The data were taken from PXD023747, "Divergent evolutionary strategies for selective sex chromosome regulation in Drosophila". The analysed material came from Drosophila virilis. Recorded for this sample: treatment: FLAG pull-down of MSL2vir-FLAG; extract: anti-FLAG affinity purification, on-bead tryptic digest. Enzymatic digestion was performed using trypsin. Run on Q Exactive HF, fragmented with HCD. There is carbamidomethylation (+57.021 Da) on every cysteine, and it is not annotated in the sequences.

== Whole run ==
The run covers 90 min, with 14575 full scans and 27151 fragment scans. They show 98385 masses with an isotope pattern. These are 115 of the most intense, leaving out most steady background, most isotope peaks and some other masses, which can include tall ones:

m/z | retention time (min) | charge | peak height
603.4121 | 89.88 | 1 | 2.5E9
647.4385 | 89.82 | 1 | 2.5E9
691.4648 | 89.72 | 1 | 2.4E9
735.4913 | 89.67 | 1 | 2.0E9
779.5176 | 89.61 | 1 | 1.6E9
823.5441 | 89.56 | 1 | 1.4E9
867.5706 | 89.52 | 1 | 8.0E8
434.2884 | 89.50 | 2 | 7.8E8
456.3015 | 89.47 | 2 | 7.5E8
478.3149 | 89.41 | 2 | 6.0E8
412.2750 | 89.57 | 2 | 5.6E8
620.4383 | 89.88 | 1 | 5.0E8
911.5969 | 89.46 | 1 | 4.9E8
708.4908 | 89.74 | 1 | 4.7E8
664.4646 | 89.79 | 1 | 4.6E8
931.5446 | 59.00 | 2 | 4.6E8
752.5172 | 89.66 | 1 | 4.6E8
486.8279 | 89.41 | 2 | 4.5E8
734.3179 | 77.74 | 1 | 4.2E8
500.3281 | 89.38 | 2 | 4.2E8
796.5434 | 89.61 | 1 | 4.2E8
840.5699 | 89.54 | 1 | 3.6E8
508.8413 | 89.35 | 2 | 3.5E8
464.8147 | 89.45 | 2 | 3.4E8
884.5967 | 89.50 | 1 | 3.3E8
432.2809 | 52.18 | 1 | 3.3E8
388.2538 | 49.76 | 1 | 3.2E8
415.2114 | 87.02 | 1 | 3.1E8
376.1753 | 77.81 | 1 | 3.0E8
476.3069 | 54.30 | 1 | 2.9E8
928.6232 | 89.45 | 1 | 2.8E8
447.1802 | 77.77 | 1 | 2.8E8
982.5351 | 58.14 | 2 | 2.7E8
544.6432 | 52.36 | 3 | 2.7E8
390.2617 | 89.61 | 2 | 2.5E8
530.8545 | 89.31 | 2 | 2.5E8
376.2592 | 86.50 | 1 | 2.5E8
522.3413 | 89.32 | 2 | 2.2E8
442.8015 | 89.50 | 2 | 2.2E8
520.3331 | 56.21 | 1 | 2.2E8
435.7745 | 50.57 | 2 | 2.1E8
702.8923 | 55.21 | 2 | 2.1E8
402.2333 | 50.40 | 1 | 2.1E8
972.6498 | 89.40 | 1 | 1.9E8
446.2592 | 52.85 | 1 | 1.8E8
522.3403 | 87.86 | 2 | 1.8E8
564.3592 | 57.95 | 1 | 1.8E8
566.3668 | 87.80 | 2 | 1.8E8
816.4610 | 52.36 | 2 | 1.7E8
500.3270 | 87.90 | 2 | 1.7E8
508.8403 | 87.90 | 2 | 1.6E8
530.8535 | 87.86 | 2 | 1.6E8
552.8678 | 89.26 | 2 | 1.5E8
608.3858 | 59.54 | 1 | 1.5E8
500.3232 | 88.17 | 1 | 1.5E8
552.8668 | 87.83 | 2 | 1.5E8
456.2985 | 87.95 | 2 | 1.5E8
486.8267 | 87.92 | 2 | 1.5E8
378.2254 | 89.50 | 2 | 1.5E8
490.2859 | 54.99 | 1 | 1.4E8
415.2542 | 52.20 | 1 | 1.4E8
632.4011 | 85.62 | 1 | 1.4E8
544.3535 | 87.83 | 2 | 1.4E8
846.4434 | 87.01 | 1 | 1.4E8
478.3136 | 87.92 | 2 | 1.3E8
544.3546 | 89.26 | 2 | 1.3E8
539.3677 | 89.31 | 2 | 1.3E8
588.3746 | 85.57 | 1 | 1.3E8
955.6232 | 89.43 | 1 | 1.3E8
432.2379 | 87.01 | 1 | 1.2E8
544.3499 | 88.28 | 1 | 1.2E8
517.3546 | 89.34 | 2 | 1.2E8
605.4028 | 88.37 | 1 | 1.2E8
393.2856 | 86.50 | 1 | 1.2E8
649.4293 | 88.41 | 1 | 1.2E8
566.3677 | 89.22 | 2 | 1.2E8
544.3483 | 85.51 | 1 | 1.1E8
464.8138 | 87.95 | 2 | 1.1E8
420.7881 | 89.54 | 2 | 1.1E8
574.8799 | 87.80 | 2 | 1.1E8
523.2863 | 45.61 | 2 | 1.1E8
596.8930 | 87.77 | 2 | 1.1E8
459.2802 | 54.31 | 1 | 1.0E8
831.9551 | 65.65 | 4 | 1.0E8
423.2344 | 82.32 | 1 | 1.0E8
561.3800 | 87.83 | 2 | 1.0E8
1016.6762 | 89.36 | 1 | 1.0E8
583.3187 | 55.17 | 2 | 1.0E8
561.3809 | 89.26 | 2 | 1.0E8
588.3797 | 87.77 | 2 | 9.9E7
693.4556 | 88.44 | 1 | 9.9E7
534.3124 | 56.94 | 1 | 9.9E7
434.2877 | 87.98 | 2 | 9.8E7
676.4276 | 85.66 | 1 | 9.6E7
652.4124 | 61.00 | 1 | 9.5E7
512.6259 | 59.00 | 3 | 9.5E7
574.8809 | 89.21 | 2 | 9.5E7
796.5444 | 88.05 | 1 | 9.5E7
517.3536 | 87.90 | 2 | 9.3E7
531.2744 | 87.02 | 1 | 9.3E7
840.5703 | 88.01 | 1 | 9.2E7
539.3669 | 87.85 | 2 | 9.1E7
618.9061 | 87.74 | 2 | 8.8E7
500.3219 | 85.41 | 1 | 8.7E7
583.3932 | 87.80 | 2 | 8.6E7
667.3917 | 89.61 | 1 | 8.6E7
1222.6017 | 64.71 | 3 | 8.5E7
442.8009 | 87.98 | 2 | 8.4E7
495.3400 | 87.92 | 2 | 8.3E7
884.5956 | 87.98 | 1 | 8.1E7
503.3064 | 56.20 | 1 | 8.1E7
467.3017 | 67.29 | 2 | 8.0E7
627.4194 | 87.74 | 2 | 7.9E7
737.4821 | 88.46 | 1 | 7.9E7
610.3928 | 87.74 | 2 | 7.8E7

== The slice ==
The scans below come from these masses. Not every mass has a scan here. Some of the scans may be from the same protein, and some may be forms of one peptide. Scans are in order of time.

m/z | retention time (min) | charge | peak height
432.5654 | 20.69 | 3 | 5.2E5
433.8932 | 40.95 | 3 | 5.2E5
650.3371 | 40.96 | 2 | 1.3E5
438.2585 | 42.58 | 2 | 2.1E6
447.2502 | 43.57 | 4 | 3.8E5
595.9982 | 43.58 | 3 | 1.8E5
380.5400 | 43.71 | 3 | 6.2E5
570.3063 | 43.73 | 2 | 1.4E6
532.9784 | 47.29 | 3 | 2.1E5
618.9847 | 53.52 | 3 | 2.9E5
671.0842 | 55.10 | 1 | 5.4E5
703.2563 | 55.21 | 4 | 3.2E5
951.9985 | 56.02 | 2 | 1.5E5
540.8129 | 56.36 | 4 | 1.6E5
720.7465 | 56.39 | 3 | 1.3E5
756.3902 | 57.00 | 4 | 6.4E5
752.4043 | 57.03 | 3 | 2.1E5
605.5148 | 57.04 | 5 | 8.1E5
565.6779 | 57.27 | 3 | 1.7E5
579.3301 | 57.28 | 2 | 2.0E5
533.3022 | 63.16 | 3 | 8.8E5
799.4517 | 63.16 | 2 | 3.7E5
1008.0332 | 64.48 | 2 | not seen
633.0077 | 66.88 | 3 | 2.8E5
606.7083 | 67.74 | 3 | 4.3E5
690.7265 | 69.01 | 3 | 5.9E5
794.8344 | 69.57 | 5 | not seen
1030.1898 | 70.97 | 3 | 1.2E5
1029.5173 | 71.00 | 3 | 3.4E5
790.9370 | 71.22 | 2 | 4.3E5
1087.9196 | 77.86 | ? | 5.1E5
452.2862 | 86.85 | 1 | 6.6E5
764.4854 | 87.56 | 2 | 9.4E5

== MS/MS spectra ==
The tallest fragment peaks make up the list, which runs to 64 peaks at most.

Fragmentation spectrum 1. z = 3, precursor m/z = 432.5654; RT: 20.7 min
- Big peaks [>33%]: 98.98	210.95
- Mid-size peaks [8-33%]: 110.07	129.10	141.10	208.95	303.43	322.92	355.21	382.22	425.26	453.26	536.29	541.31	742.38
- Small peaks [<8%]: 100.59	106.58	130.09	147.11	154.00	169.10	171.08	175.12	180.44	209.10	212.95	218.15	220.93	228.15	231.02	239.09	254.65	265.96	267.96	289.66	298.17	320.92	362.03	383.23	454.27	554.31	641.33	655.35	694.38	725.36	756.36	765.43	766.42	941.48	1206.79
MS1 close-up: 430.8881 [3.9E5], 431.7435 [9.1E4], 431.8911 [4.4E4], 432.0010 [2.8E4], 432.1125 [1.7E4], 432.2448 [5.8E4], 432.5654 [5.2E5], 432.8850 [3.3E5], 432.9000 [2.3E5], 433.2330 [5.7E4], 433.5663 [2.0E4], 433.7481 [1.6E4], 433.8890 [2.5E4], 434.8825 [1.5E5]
Fragment annotation: b5 = 453.26, b4 = 382.22, y1-H2O = 129.10, imm(H) = 110.07, a5 = 425.26, y5 = 541.31, y3 = 355.21, b6-H2O = 536.29, y7 = 742.38, y6 = 655.35, b6 = 554.31, y2 = 218.15, y1 = 147.11, y7-NH3 = 725.36, b10 = 941.48, y1-NH3 = 130.09, b7 = 641.33, b2 = 228.15
Possible identities:
1) RAPGATSNSVHAK (very strong, 99%)

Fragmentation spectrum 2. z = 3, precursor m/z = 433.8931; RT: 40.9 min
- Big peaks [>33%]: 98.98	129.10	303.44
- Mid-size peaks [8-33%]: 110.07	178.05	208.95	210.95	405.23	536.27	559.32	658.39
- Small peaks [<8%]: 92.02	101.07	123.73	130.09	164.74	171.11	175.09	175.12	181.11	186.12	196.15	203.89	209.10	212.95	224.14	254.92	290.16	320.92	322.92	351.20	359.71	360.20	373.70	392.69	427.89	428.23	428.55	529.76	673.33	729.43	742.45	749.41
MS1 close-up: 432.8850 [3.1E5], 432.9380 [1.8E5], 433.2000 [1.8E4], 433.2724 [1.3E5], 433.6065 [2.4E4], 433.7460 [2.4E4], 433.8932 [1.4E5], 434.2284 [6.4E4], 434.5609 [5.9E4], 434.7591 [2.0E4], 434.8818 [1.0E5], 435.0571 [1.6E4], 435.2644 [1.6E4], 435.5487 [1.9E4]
Fragment annotation: imm(H) = 110.07, y4 = 536.27, y3 = 405.23, p-NH3^3 = 428.23, y5 = 673.33, b6-H2O^2 = 373.70, a1 = 101.07, y1 = 175.12, p-H2O^3 = 427.89, y8^2 = 529.76, y6-NH3^2 = 392.69, b2-H2O = 224.14
Possible identities:
1) QLKEQHMVMR (very strong, 98%)

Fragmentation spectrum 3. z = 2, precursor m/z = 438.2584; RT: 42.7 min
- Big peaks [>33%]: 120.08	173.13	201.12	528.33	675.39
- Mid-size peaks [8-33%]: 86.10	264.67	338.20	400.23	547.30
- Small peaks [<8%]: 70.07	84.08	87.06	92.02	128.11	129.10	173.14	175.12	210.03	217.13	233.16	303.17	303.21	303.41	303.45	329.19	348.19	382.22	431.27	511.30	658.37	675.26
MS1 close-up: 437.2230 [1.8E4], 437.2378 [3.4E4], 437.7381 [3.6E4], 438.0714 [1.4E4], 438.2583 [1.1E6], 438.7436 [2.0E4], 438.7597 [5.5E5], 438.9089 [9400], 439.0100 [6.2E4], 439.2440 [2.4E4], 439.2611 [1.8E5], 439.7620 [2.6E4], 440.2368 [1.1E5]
Fragment annotation: a2 = 173.13, y4 = 528.33, imm(F) = 120.08, b2 = 201.12, y5 = 675.39, y5^2 = 338.20, y4^2 = 264.67, imm(L/I) = 86.10, imm(P) = 70.07, y3 = 431.27, y4-NH3 = 511.30, y1-H2O = 129.10, imm(K-NH3) = 84.08, y5-NH3 = 658.37, internal-PQR = 382.22, y2 = 303.21, b3 = 348.19
Possible identities:
1) SIFPQRK (moderate, 70%)

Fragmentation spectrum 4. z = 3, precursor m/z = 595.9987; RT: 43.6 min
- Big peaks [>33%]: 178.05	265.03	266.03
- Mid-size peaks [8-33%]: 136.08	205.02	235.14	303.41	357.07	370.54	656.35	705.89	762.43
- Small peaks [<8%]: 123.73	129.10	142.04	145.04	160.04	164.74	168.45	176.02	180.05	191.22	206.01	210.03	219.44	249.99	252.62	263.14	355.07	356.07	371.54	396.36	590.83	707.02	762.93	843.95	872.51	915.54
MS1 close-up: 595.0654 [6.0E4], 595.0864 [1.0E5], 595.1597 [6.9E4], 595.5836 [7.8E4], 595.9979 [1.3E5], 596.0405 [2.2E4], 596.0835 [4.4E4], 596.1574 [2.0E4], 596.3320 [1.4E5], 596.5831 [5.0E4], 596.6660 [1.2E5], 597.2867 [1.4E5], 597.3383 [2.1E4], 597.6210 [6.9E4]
Fragment annotation: y12^2 = 762.43, imm(Y) = 136.08, a2 = 235.14, y11^2 = 705.89, y10^2 = 656.35, y9^2 = 590.83, y7 = 915.54, y13^2 = 843.95, b2 = 263.14
Possible identities:
1) VYIVMHQKQKENLR (strong, 90%)

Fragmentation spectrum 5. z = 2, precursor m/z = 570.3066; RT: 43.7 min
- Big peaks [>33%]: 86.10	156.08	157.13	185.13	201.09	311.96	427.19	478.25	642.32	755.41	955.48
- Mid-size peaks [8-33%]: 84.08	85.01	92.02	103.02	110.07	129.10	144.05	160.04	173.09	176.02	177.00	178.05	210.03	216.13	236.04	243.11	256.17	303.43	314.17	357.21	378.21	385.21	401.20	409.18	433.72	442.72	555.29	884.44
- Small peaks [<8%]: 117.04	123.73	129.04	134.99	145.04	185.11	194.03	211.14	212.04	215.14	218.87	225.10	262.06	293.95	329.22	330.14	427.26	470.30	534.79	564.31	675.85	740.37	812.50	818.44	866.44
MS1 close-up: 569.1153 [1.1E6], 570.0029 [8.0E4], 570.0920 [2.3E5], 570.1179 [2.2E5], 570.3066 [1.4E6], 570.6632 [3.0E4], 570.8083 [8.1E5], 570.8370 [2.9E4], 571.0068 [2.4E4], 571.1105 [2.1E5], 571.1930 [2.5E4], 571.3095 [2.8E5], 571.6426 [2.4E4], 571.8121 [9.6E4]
Fragment annotation: a2 = 157.13, y4 = 427.19, b2 = 185.13, imm(L/I) = 86.10, y6 = 642.32, y9 = 955.48, y1 = 156.08, y7 = 755.41, y9^2 = 478.25, internal-AE = 201.09, b3 = 256.17, internal-LAE = 314.17, y8 = 884.44, y5 = 555.29, imm(H) = 110.07, b4 = 385.21, internal-SK = 216.13, y7^2 = 378.21, y2 = 243.11, y8-H2O^2 = 433.72, internal-AE-CO = 173.09, y4-H2O = 409.18, y8^2 = 442.72, imm(K-NH3) = 84.08, internal-AELS = 401.20, b7^2 = 357.21, internal-LAEL = 427.26, y3 = 330.14, y10^2 = 534.79, y8-H2O = 866.44, y2-H2O = 225.10, internal-LSK = 329.22
Possible identities:
1) ALAELSKPSSH (very strong, 99%)

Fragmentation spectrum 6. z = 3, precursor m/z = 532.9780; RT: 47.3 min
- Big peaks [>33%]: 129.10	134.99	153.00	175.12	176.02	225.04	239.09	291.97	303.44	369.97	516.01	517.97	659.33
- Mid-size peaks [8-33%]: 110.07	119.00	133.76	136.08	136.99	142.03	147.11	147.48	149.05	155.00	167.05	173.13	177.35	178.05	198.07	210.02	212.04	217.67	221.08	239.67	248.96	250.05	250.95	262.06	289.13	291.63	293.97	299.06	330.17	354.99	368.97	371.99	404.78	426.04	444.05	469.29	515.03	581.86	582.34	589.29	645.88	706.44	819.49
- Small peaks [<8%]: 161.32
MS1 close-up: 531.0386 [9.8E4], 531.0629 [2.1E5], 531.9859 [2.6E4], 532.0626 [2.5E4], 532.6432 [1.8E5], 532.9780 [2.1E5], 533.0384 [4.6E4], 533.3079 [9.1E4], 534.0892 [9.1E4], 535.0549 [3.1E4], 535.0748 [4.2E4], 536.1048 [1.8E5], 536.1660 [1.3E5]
Fragment annotation: y5 = 659.33, y1 = 175.12, y5^2 = 330.17, b6-NH3 = 706.44, b11^2 = 645.88, b10^2 = 581.86, b8^2 = 469.29, y2-NH3 = 289.13
Possible identities:
1) LRRPVTLTPQQMR at M+1 (moderate, 65%)

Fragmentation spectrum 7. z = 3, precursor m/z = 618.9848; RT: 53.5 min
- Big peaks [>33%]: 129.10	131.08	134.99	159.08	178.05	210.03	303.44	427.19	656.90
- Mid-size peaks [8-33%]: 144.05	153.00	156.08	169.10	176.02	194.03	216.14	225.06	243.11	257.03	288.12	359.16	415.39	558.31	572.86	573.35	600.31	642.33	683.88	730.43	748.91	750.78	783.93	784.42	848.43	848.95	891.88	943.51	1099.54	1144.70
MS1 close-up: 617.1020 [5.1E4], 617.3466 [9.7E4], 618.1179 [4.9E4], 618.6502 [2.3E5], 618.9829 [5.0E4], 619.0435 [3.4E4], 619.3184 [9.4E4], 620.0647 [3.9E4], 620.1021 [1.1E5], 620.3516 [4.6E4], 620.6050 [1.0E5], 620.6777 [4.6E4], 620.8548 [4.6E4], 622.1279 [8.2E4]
Fragment annotation: y4 = 427.19, a2 = 131.08, b2 = 159.08, y16^2 = 848.43, b11 = 1099.54, y1 = 156.08, b3 = 288.12, y13^2 = 683.88, y6 = 642.33, y2 = 243.11, b4 = 359.16
Possible identities:
1) SAEAEARALAELSKPSSH at M+1 (very strong, 99%)

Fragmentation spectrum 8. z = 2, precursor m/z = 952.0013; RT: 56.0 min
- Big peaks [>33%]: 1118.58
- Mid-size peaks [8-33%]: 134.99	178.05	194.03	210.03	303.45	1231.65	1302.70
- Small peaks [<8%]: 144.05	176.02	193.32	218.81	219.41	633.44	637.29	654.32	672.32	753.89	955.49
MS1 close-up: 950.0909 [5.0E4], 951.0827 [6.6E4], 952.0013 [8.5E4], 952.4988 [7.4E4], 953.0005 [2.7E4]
Fragment annotation: y11 = 1118.58, y12 = 1231.65, y13 = 1302.70, b8 = 672.32, b8-H2O = 654.32, y6 = 637.29
Possible identities:
1) AAASTAQAIPTAVLSNSSSR (weak, 60%)

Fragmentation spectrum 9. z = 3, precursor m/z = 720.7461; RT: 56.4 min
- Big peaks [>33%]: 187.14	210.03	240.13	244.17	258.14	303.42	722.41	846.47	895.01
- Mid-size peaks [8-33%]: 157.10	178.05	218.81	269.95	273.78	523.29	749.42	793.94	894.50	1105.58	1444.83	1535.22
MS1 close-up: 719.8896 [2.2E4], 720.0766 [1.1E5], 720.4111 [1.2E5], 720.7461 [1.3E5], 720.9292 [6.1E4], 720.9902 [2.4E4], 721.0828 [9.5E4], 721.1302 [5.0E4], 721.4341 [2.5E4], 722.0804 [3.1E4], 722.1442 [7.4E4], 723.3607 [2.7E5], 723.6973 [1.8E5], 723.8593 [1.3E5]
Fragment annotation: y8 = 846.47, y14^2 = 722.41, y18^2 iso1 = 895.01, b3-H2O = 240.13, b3 = 258.14, y11 = 1105.58, y7 = 749.42, y18^2 = 894.50, b2 = 157.10
Possible identities:
1) GVTLSGTVPIKSTAPSSSITVR at M+2 (strong, 90%)

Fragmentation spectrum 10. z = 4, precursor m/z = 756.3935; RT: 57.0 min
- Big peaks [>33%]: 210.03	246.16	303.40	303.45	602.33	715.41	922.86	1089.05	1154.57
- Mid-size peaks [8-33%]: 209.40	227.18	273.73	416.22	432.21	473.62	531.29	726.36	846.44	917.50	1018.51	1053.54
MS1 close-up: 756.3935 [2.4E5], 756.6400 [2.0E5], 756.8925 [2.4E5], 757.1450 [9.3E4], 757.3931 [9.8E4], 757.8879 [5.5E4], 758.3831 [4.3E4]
Fragment annotation: y6 = 602.33, b21^2 = 1089.05, y2 = 246.16, b22^2 = 1154.57, y7 = 715.41, y8 = 846.44, y5 = 531.29, b2 = 227.18, b20^2 = 1053.54, y9 = 917.50, y4 = 432.21, b21^3 = 726.36
Possible identities:
1) ILASEAERQEHINKASGEAAAMIAVADAR (strong, 90%)

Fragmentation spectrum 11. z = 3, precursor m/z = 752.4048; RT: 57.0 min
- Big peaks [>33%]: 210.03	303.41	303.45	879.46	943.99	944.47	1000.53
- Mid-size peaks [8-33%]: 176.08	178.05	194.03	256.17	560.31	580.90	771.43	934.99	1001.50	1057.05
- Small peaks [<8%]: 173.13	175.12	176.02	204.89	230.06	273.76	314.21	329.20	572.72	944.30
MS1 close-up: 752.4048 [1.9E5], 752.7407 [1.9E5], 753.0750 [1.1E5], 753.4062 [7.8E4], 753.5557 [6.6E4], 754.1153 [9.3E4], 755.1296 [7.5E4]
Fragment annotation: y18^2 = 1000.53, y17^2 = 943.99, y16^2 = 879.46, b3 = 256.17, y17-H2O^2 = 934.99, y14^2 = 771.43, y5 = 560.31, y19^2 = 1057.05, y1 = 175.12
Possible identities:
1) AAILESEGVREAEINIAEGKR (strong, 90%)

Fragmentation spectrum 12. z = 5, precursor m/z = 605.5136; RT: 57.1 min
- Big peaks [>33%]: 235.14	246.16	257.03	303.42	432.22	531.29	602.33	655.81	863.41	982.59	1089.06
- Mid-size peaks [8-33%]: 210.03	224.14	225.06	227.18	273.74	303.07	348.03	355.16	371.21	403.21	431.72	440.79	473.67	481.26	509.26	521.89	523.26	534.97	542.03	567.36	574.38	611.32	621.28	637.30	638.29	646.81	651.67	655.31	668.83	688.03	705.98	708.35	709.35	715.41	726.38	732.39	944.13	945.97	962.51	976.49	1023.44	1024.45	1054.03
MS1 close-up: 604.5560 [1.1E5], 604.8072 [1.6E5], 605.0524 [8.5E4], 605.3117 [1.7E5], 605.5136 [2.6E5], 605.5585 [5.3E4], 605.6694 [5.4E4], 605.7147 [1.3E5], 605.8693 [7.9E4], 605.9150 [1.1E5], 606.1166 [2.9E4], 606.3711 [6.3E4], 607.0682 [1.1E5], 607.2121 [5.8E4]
Fragment annotation: y2 = 246.16, y4 = 432.22, y6 = 602.33, y5 = 531.29, b21^2 = 1089.06, b21^3 = 726.38, b2 = 227.18, y7 = 715.41
Possible identities:
1) ILASEAERQEHINKASGEAAAMIAVADAR at M+1 (moderate, 80%)
2) ILASEAERQEHIN(+0.98)KASGEAAAMIAVADAR (very weak, 5%)
The extra dalton could be deamidation or an isotope peak.

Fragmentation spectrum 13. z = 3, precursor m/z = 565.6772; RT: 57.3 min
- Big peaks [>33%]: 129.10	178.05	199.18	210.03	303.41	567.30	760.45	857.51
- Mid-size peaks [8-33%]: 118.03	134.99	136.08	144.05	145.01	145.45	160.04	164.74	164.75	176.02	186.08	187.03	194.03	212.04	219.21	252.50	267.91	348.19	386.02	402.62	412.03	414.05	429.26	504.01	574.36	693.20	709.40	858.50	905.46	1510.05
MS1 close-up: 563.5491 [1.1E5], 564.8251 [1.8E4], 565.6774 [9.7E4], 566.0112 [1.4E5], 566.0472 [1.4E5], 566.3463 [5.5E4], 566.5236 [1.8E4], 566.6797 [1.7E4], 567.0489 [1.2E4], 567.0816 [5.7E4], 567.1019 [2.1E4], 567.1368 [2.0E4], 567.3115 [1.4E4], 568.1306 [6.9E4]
Fragment annotation: y8 = 857.51, y1-H2O = 129.10, a2 = 199.18, y7 = 760.45, y8^2 = 429.26, y3 = 348.19, y5 = 574.36
Possible identities:
1) IIKLNQGAPSVLLNSK (strong, 90%)

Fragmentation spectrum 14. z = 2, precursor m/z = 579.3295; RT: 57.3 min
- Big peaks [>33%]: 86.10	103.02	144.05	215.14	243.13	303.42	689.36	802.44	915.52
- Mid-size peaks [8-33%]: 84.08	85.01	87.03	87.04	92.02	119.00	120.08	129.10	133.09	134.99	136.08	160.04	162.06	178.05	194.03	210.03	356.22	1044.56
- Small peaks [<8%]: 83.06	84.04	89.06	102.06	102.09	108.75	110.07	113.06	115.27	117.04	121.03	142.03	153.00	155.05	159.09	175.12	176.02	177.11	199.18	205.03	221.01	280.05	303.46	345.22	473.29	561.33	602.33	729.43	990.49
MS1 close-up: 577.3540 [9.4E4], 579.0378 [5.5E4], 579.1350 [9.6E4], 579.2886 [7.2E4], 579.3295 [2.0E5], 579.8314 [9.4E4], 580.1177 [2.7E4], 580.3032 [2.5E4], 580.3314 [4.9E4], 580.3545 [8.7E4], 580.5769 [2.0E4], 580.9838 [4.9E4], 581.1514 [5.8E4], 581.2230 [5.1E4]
Fragment annotation: imm(L/I) = 86.10, b2 = 243.13, y6 = 689.36, y8 = 915.52, a2 = 215.14, y7 = 802.44, y9 = 1044.56, b3 = 356.22, imm(E) = 102.06, y1 = 175.12, y5 = 602.33, y3 = 345.22, y4 = 473.29, imm(E-H2O) = 84.04
Possible identities:
1) IELLSEQGLR (very strong, 99%)

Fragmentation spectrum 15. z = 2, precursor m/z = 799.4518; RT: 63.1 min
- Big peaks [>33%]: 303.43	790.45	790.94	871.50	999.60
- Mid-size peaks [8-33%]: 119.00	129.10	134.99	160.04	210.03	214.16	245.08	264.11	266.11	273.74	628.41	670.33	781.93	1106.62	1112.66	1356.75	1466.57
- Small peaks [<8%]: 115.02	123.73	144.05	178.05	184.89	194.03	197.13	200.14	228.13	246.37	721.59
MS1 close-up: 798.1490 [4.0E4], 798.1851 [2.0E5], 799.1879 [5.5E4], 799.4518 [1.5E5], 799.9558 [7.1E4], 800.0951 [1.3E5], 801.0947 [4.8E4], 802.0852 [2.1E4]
Fragment annotation: p-NH3^2 = 790.94, p-H2O^2 = 790.45, y7 = 871.50, y8 = 999.60, y11 = 1356.75, internal-DE = 245.08, y9 = 1112.66, a2 = 214.16, y5 = 628.41, internal-LN = 228.13, internal-LN-CO = 200.14
Possible identities:
1) QLDELKNELLNLR (strong, 90%)

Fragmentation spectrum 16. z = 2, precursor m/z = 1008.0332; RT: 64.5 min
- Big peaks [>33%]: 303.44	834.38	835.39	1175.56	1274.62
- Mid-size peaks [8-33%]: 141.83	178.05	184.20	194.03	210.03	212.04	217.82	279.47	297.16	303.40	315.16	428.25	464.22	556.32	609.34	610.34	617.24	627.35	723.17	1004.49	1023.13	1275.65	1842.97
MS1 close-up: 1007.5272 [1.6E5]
Fragment annotation: y8 = 834.38, y12 = 1175.56, y13 = 1274.62, b7-H2O iso1 = 610.34, b7 = 627.35, b6 = 556.32, b7-H2O = 609.34, y10 = 1004.49, y3-H2O = 315.16, y4 = 464.22
Possible identities:
1) LAQTAAAIVGNGLPMAAMDAK at M+1 (strong, 90%)

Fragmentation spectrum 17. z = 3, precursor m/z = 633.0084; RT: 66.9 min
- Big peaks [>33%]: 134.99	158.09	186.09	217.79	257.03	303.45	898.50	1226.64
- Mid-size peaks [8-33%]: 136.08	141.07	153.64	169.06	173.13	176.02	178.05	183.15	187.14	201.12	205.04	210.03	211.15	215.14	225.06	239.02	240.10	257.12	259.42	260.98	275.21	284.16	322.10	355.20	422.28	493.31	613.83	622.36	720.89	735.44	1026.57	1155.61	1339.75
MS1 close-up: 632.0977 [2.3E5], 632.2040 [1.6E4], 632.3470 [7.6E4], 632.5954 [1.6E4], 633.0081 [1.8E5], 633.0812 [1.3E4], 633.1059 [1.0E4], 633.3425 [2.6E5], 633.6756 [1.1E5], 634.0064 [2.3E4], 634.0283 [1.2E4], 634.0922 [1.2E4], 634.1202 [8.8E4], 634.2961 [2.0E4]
Fragment annotation: a2 = 158.09, y10 = 1226.64, b2 = 186.09, y7 = 898.50, y9 = 1155.61, imm(Y) = 136.08, y5 = 622.36, internal-LT-CO = 187.14, internal-LT = 215.14, y8 = 1026.57, y11 = 1339.75, y6 = 735.44, internal-SL-CO = 173.13, internal-SL = 201.12, y3 = 422.28, y12^2 = 720.89, b3 = 257.12, b3-NH3 = 240.10, y4 = 493.31, y2 = 275.21, b2-NH3 = 169.06, y10^2 = 613.83
Possible identities:
1) NAASLTLAEQYIEAFKK (very strong, 99%)

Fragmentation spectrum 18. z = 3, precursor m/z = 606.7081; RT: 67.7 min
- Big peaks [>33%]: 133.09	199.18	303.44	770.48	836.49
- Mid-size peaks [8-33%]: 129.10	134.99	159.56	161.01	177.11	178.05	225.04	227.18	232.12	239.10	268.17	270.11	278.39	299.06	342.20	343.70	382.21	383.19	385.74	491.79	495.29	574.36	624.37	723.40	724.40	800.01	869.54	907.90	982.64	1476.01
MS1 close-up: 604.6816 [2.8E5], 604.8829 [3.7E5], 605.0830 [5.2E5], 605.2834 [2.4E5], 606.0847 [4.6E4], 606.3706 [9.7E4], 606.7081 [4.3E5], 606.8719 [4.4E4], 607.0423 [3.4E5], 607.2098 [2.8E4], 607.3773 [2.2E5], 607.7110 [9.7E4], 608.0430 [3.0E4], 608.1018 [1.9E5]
Fragment annotation: y7 = 770.48, a2 = 199.18, b8 = 836.49, internal-PVADKI = 624.37, internal-PGLN = 382.21, y7^2 = 385.74, b7 = 723.40, y1-H2O = 129.10, internal-LDPG = 383.19, y8 = 869.54, internal-PGL = 268.17, b2 = 227.18, y5 = 574.36, b3 = 342.20, internal-DPG = 270.11
Possible identities:
1) ILDPGLNILVPVADKIK (strong, 90%)

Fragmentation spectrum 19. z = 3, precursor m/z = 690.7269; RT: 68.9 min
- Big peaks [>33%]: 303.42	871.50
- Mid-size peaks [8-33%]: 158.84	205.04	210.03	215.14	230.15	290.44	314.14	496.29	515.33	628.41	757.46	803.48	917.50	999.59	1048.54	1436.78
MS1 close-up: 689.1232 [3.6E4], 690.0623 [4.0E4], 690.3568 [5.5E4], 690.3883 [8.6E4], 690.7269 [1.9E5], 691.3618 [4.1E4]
Fragment annotation: y7 = 871.50, y5 = 628.41, a2 = 215.14, y4 = 515.33, y8 = 999.59, y6 = 757.46, internal-TK = 230.15
Possible identities:
1) ELTKQLDELKNELLNLR at M+1 (strong, 90%)

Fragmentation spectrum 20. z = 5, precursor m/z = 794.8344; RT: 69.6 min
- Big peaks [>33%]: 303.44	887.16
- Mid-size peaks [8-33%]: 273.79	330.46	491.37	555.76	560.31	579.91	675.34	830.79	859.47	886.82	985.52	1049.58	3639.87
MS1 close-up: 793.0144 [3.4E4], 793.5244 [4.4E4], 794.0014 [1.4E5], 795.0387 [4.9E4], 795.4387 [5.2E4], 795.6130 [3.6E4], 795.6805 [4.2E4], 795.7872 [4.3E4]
Fragment annotation: b25^3 iso1 = 887.16, y7 = 675.34, b19^2 = 1049.58, b25^3 = 886.82, b18^2 = 985.52, y6 = 560.31, y9 = 859.47, b23^3 = 830.79
Possible identities:
1) TTQDNKSTVPAKPLFDILKPPPTPAPAAAAAALDALGGSR at M+1 (weak, 60%)

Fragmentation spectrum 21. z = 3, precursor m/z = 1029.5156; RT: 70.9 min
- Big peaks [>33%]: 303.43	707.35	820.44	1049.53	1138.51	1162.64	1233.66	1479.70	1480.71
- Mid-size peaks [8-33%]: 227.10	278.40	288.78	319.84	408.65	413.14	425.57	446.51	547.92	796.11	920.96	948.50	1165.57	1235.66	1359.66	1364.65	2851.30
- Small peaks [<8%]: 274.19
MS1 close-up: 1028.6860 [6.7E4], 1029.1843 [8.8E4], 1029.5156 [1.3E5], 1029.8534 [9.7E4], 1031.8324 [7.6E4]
Fragment annotation: y9 = 1049.53, b13 iso1 = 1480.71, b13 = 1479.70, y6 = 707.35, y11 = 1233.66, y10 = 1162.64, y7 = 820.44, b11 = 1235.66, y8 = 948.50, internal-PE = 227.10
Possible identities:
1) IIDPYRASYGVEDPEFAITQLAQTTMR at M+1 (strong, 90%)

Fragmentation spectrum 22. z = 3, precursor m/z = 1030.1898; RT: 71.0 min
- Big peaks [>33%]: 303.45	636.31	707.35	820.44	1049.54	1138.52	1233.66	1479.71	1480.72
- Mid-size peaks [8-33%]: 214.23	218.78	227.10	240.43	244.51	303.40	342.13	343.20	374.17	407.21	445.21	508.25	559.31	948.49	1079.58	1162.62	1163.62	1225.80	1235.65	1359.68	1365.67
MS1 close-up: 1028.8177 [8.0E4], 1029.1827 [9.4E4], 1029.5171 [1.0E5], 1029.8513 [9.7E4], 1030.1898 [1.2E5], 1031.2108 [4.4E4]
Fragment annotation: y9 = 1049.54, b13 iso1 = 1480.72, b13 = 1479.71, y6 = 707.35, y7 = 820.44, y5 = 636.31, y11 = 1233.66, b11 = 1235.65, internal-PE = 227.10, y10 iso1 = 1163.62, y8 = 948.49, y10 = 1162.62, internal-EDP = 342.13, y4 = 508.25, y3 = 407.21, internal-PEFA = 445.21, internal-ITQ = 343.20, internal-PEF = 374.17
Possible identities:
1) IIDPYRASYGVEDPEFAITQLAQTTMR at M+3 (strong, 90%)

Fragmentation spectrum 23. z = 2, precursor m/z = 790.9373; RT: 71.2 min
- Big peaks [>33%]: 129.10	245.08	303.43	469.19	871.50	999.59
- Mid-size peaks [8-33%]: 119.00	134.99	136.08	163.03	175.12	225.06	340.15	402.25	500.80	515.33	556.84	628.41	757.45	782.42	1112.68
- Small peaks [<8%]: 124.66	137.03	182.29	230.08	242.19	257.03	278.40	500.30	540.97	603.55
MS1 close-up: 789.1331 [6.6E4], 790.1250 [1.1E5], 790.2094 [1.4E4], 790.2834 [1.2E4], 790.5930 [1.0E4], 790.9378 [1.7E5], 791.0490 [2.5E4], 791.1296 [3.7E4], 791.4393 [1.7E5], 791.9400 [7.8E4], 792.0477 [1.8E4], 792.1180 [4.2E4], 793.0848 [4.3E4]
Relative to scan 15, the neutral mass is about 17.03 Da lighter. Shared peaks include that scan's y5, y7, y8 and y9.
Fragment annotation: y7 = 871.50, internal-DE = 245.08, y8 = 999.59, b4 = 469.19, y6 = 757.45, p-NH3^2 = 782.42, b3 = 340.15, y1 = 175.12, y5 = 628.41, y9 = 1112.68, y9^2 = 556.84, y3 = 402.25, y8^2 iso1 = 500.80, y4 = 515.33, y8^2 = 500.30, internal-LK = 242.19
Possible identities:
1) (-17.03)-QLDELKNELLNLR (very strong, 99%)

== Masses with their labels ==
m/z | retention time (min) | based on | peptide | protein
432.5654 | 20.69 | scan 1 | RAPGATSNSVHAK | Uncharacterized protein, isoform A (B4MCM1)
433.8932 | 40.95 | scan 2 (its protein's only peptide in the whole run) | QLKEQHMVMR | Translocon Sec61/SecY plug domain-containing protein (B4M9K3) (rests on one peptide)
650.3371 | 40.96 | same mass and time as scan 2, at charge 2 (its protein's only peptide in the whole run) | QLKEQHMVMR | Translocon Sec61/SecY plug domain-containing protein (B4M9K3) (rests on one peptide)
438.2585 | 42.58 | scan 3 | SIFPQRK (uncertain) | Large ribosomal subunit protein uL29 (B4M807), if the peptide is right
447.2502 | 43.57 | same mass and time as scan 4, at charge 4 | VYIVMHQKQKENLR | Large ribosomal subunit protein uL29 (B4M807)
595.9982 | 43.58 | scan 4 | VYIVMHQKQKENLR | Large ribosomal subunit protein uL29 (B4M807)
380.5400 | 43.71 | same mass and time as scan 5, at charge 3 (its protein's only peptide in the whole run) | ALAELSKPSSH | ATP synthase F(0) complex subunit e, mitochondrial (B4LY70) (rests on one peptide)
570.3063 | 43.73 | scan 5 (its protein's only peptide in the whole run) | ALAELSKPSSH | ATP synthase F(0) complex subunit e, mitochondrial (B4LY70) (rests on one peptide)
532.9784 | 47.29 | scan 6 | LRRPVTLTPQQMR at M+1 (uncertain) | Uncharacterized protein, isoform A (B4MCM1), if the peptide is right
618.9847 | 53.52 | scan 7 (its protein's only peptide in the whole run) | SAEAEARALAELSKPSSH at M+1 | ATP synthase F(0) complex subunit e, mitochondrial (B4LY70) (rests on one peptide)
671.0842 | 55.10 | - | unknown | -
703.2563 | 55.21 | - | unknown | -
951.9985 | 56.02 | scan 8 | AAASTAQAIPTAVLSNSSSR (uncertain) | Uncharacterized protein, isoform A (B4MCM1), if the peptide is right
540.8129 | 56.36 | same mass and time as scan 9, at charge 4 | GVTLSGTVPIKSTAPSSSITVR at M+2 | Uncharacterized protein, isoform A (B4MCM1)
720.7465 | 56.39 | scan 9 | GVTLSGTVPIKSTAPSSSITVR at M+2 | Uncharacterized protein, isoform A (B4MCM1)
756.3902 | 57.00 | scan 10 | ILASEAERQEHINKASGEAAAMIAVADAR | Band 7 domain-containing protein (B4LP02)
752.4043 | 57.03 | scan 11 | AAILESEGVREAEINIAEGKR | Band 7 domain-containing protein (B4LP02)
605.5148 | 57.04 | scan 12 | ILASEAERQEHINKASGEAAAMIAVADAR at M+1 (uncertain) | Band 7 domain-containing protein (B4LP02)
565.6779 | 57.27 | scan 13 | IIKLNQGAPSVLLNSK | Uncharacterized protein, isoform A (B4MCM1)
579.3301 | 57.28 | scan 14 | IELLSEQGLR | Uncharacterized protein (B4M9A1)
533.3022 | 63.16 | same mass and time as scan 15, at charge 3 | QLDELKNELLNLR | Large ribosomal subunit protein uL29 (B4M807)
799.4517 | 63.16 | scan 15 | QLDELKNELLNLR | Large ribosomal subunit protein uL29 (B4M807)
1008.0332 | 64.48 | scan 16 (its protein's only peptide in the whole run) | LAQTAAAIVGNGLPMAAMDAK at M+1 | RNA methyltransferase (B4LIM1) (rests on one peptide)
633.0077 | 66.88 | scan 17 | NAASLTLAEQYIEAFKK | Band 7 domain-containing protein (B4LP02)
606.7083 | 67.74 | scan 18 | ILDPGLNILVPVADKIK | Band 7 domain-containing protein (B4LP02)
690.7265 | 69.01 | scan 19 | ELTKQLDELKNELLNLR at M+1 | Large ribosomal subunit protein uL29 (B4M807)
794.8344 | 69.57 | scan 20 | TTQDNKSTVPAKPLFDILKPPPTPAPAAAAAALDALGGSR at M+1 (uncertain) | Uncharacterized protein, isoform A (B4MCM1), if the peptide is right
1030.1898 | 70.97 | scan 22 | IIDPYRASYGVEDPEFAITQLAQTTMR at M+3 | Band 7 domain-containing protein (B4LP02)
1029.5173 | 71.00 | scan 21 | IIDPYRASYGVEDPEFAITQLAQTTMR at M+1 | Band 7 domain-containing protein (B4LP02)
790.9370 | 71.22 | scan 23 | (-17.03)-QLDELKNELLNLR | Large ribosomal subunit protein uL29 (B4M807)
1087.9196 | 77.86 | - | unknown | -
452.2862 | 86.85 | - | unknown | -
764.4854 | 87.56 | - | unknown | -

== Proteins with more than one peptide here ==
- Scans 1, 9 and 13: 3 peptides of Uncharacterized protein, isoform A (Dvir\GJ19678, B4MCM1). These scans cover residues 213-234, 294-309 and 516-528 of its 982 residues. Scans 6, 8 and 20 may belong here too.
- Scans 4, 15, 19 and 23: 3 peptides of Large ribosomal subunit protein uL29 (Dvir\GJ16713, B4M807). These scans cover residues 16-32 and 57-70 of its 123 residues. Scan 3 may belong here too.
- Scans 5 and 7: 2 peptides of ATP synthase F(0) complex subunit e, mitochondrial (Dvir\GJ22808, B4LY70). These scans cover residues 63-80 of its 80 residues.
- Scans 10, 11, 12, 17, 18, 21 and 22: 5 peptides of Band 7 domain-containing protein (Dvir\GJ21888, B4LP02). These scans cover residues 60-76, 111-137, 204-224, 228-256 and 274-290 of its 358 residues.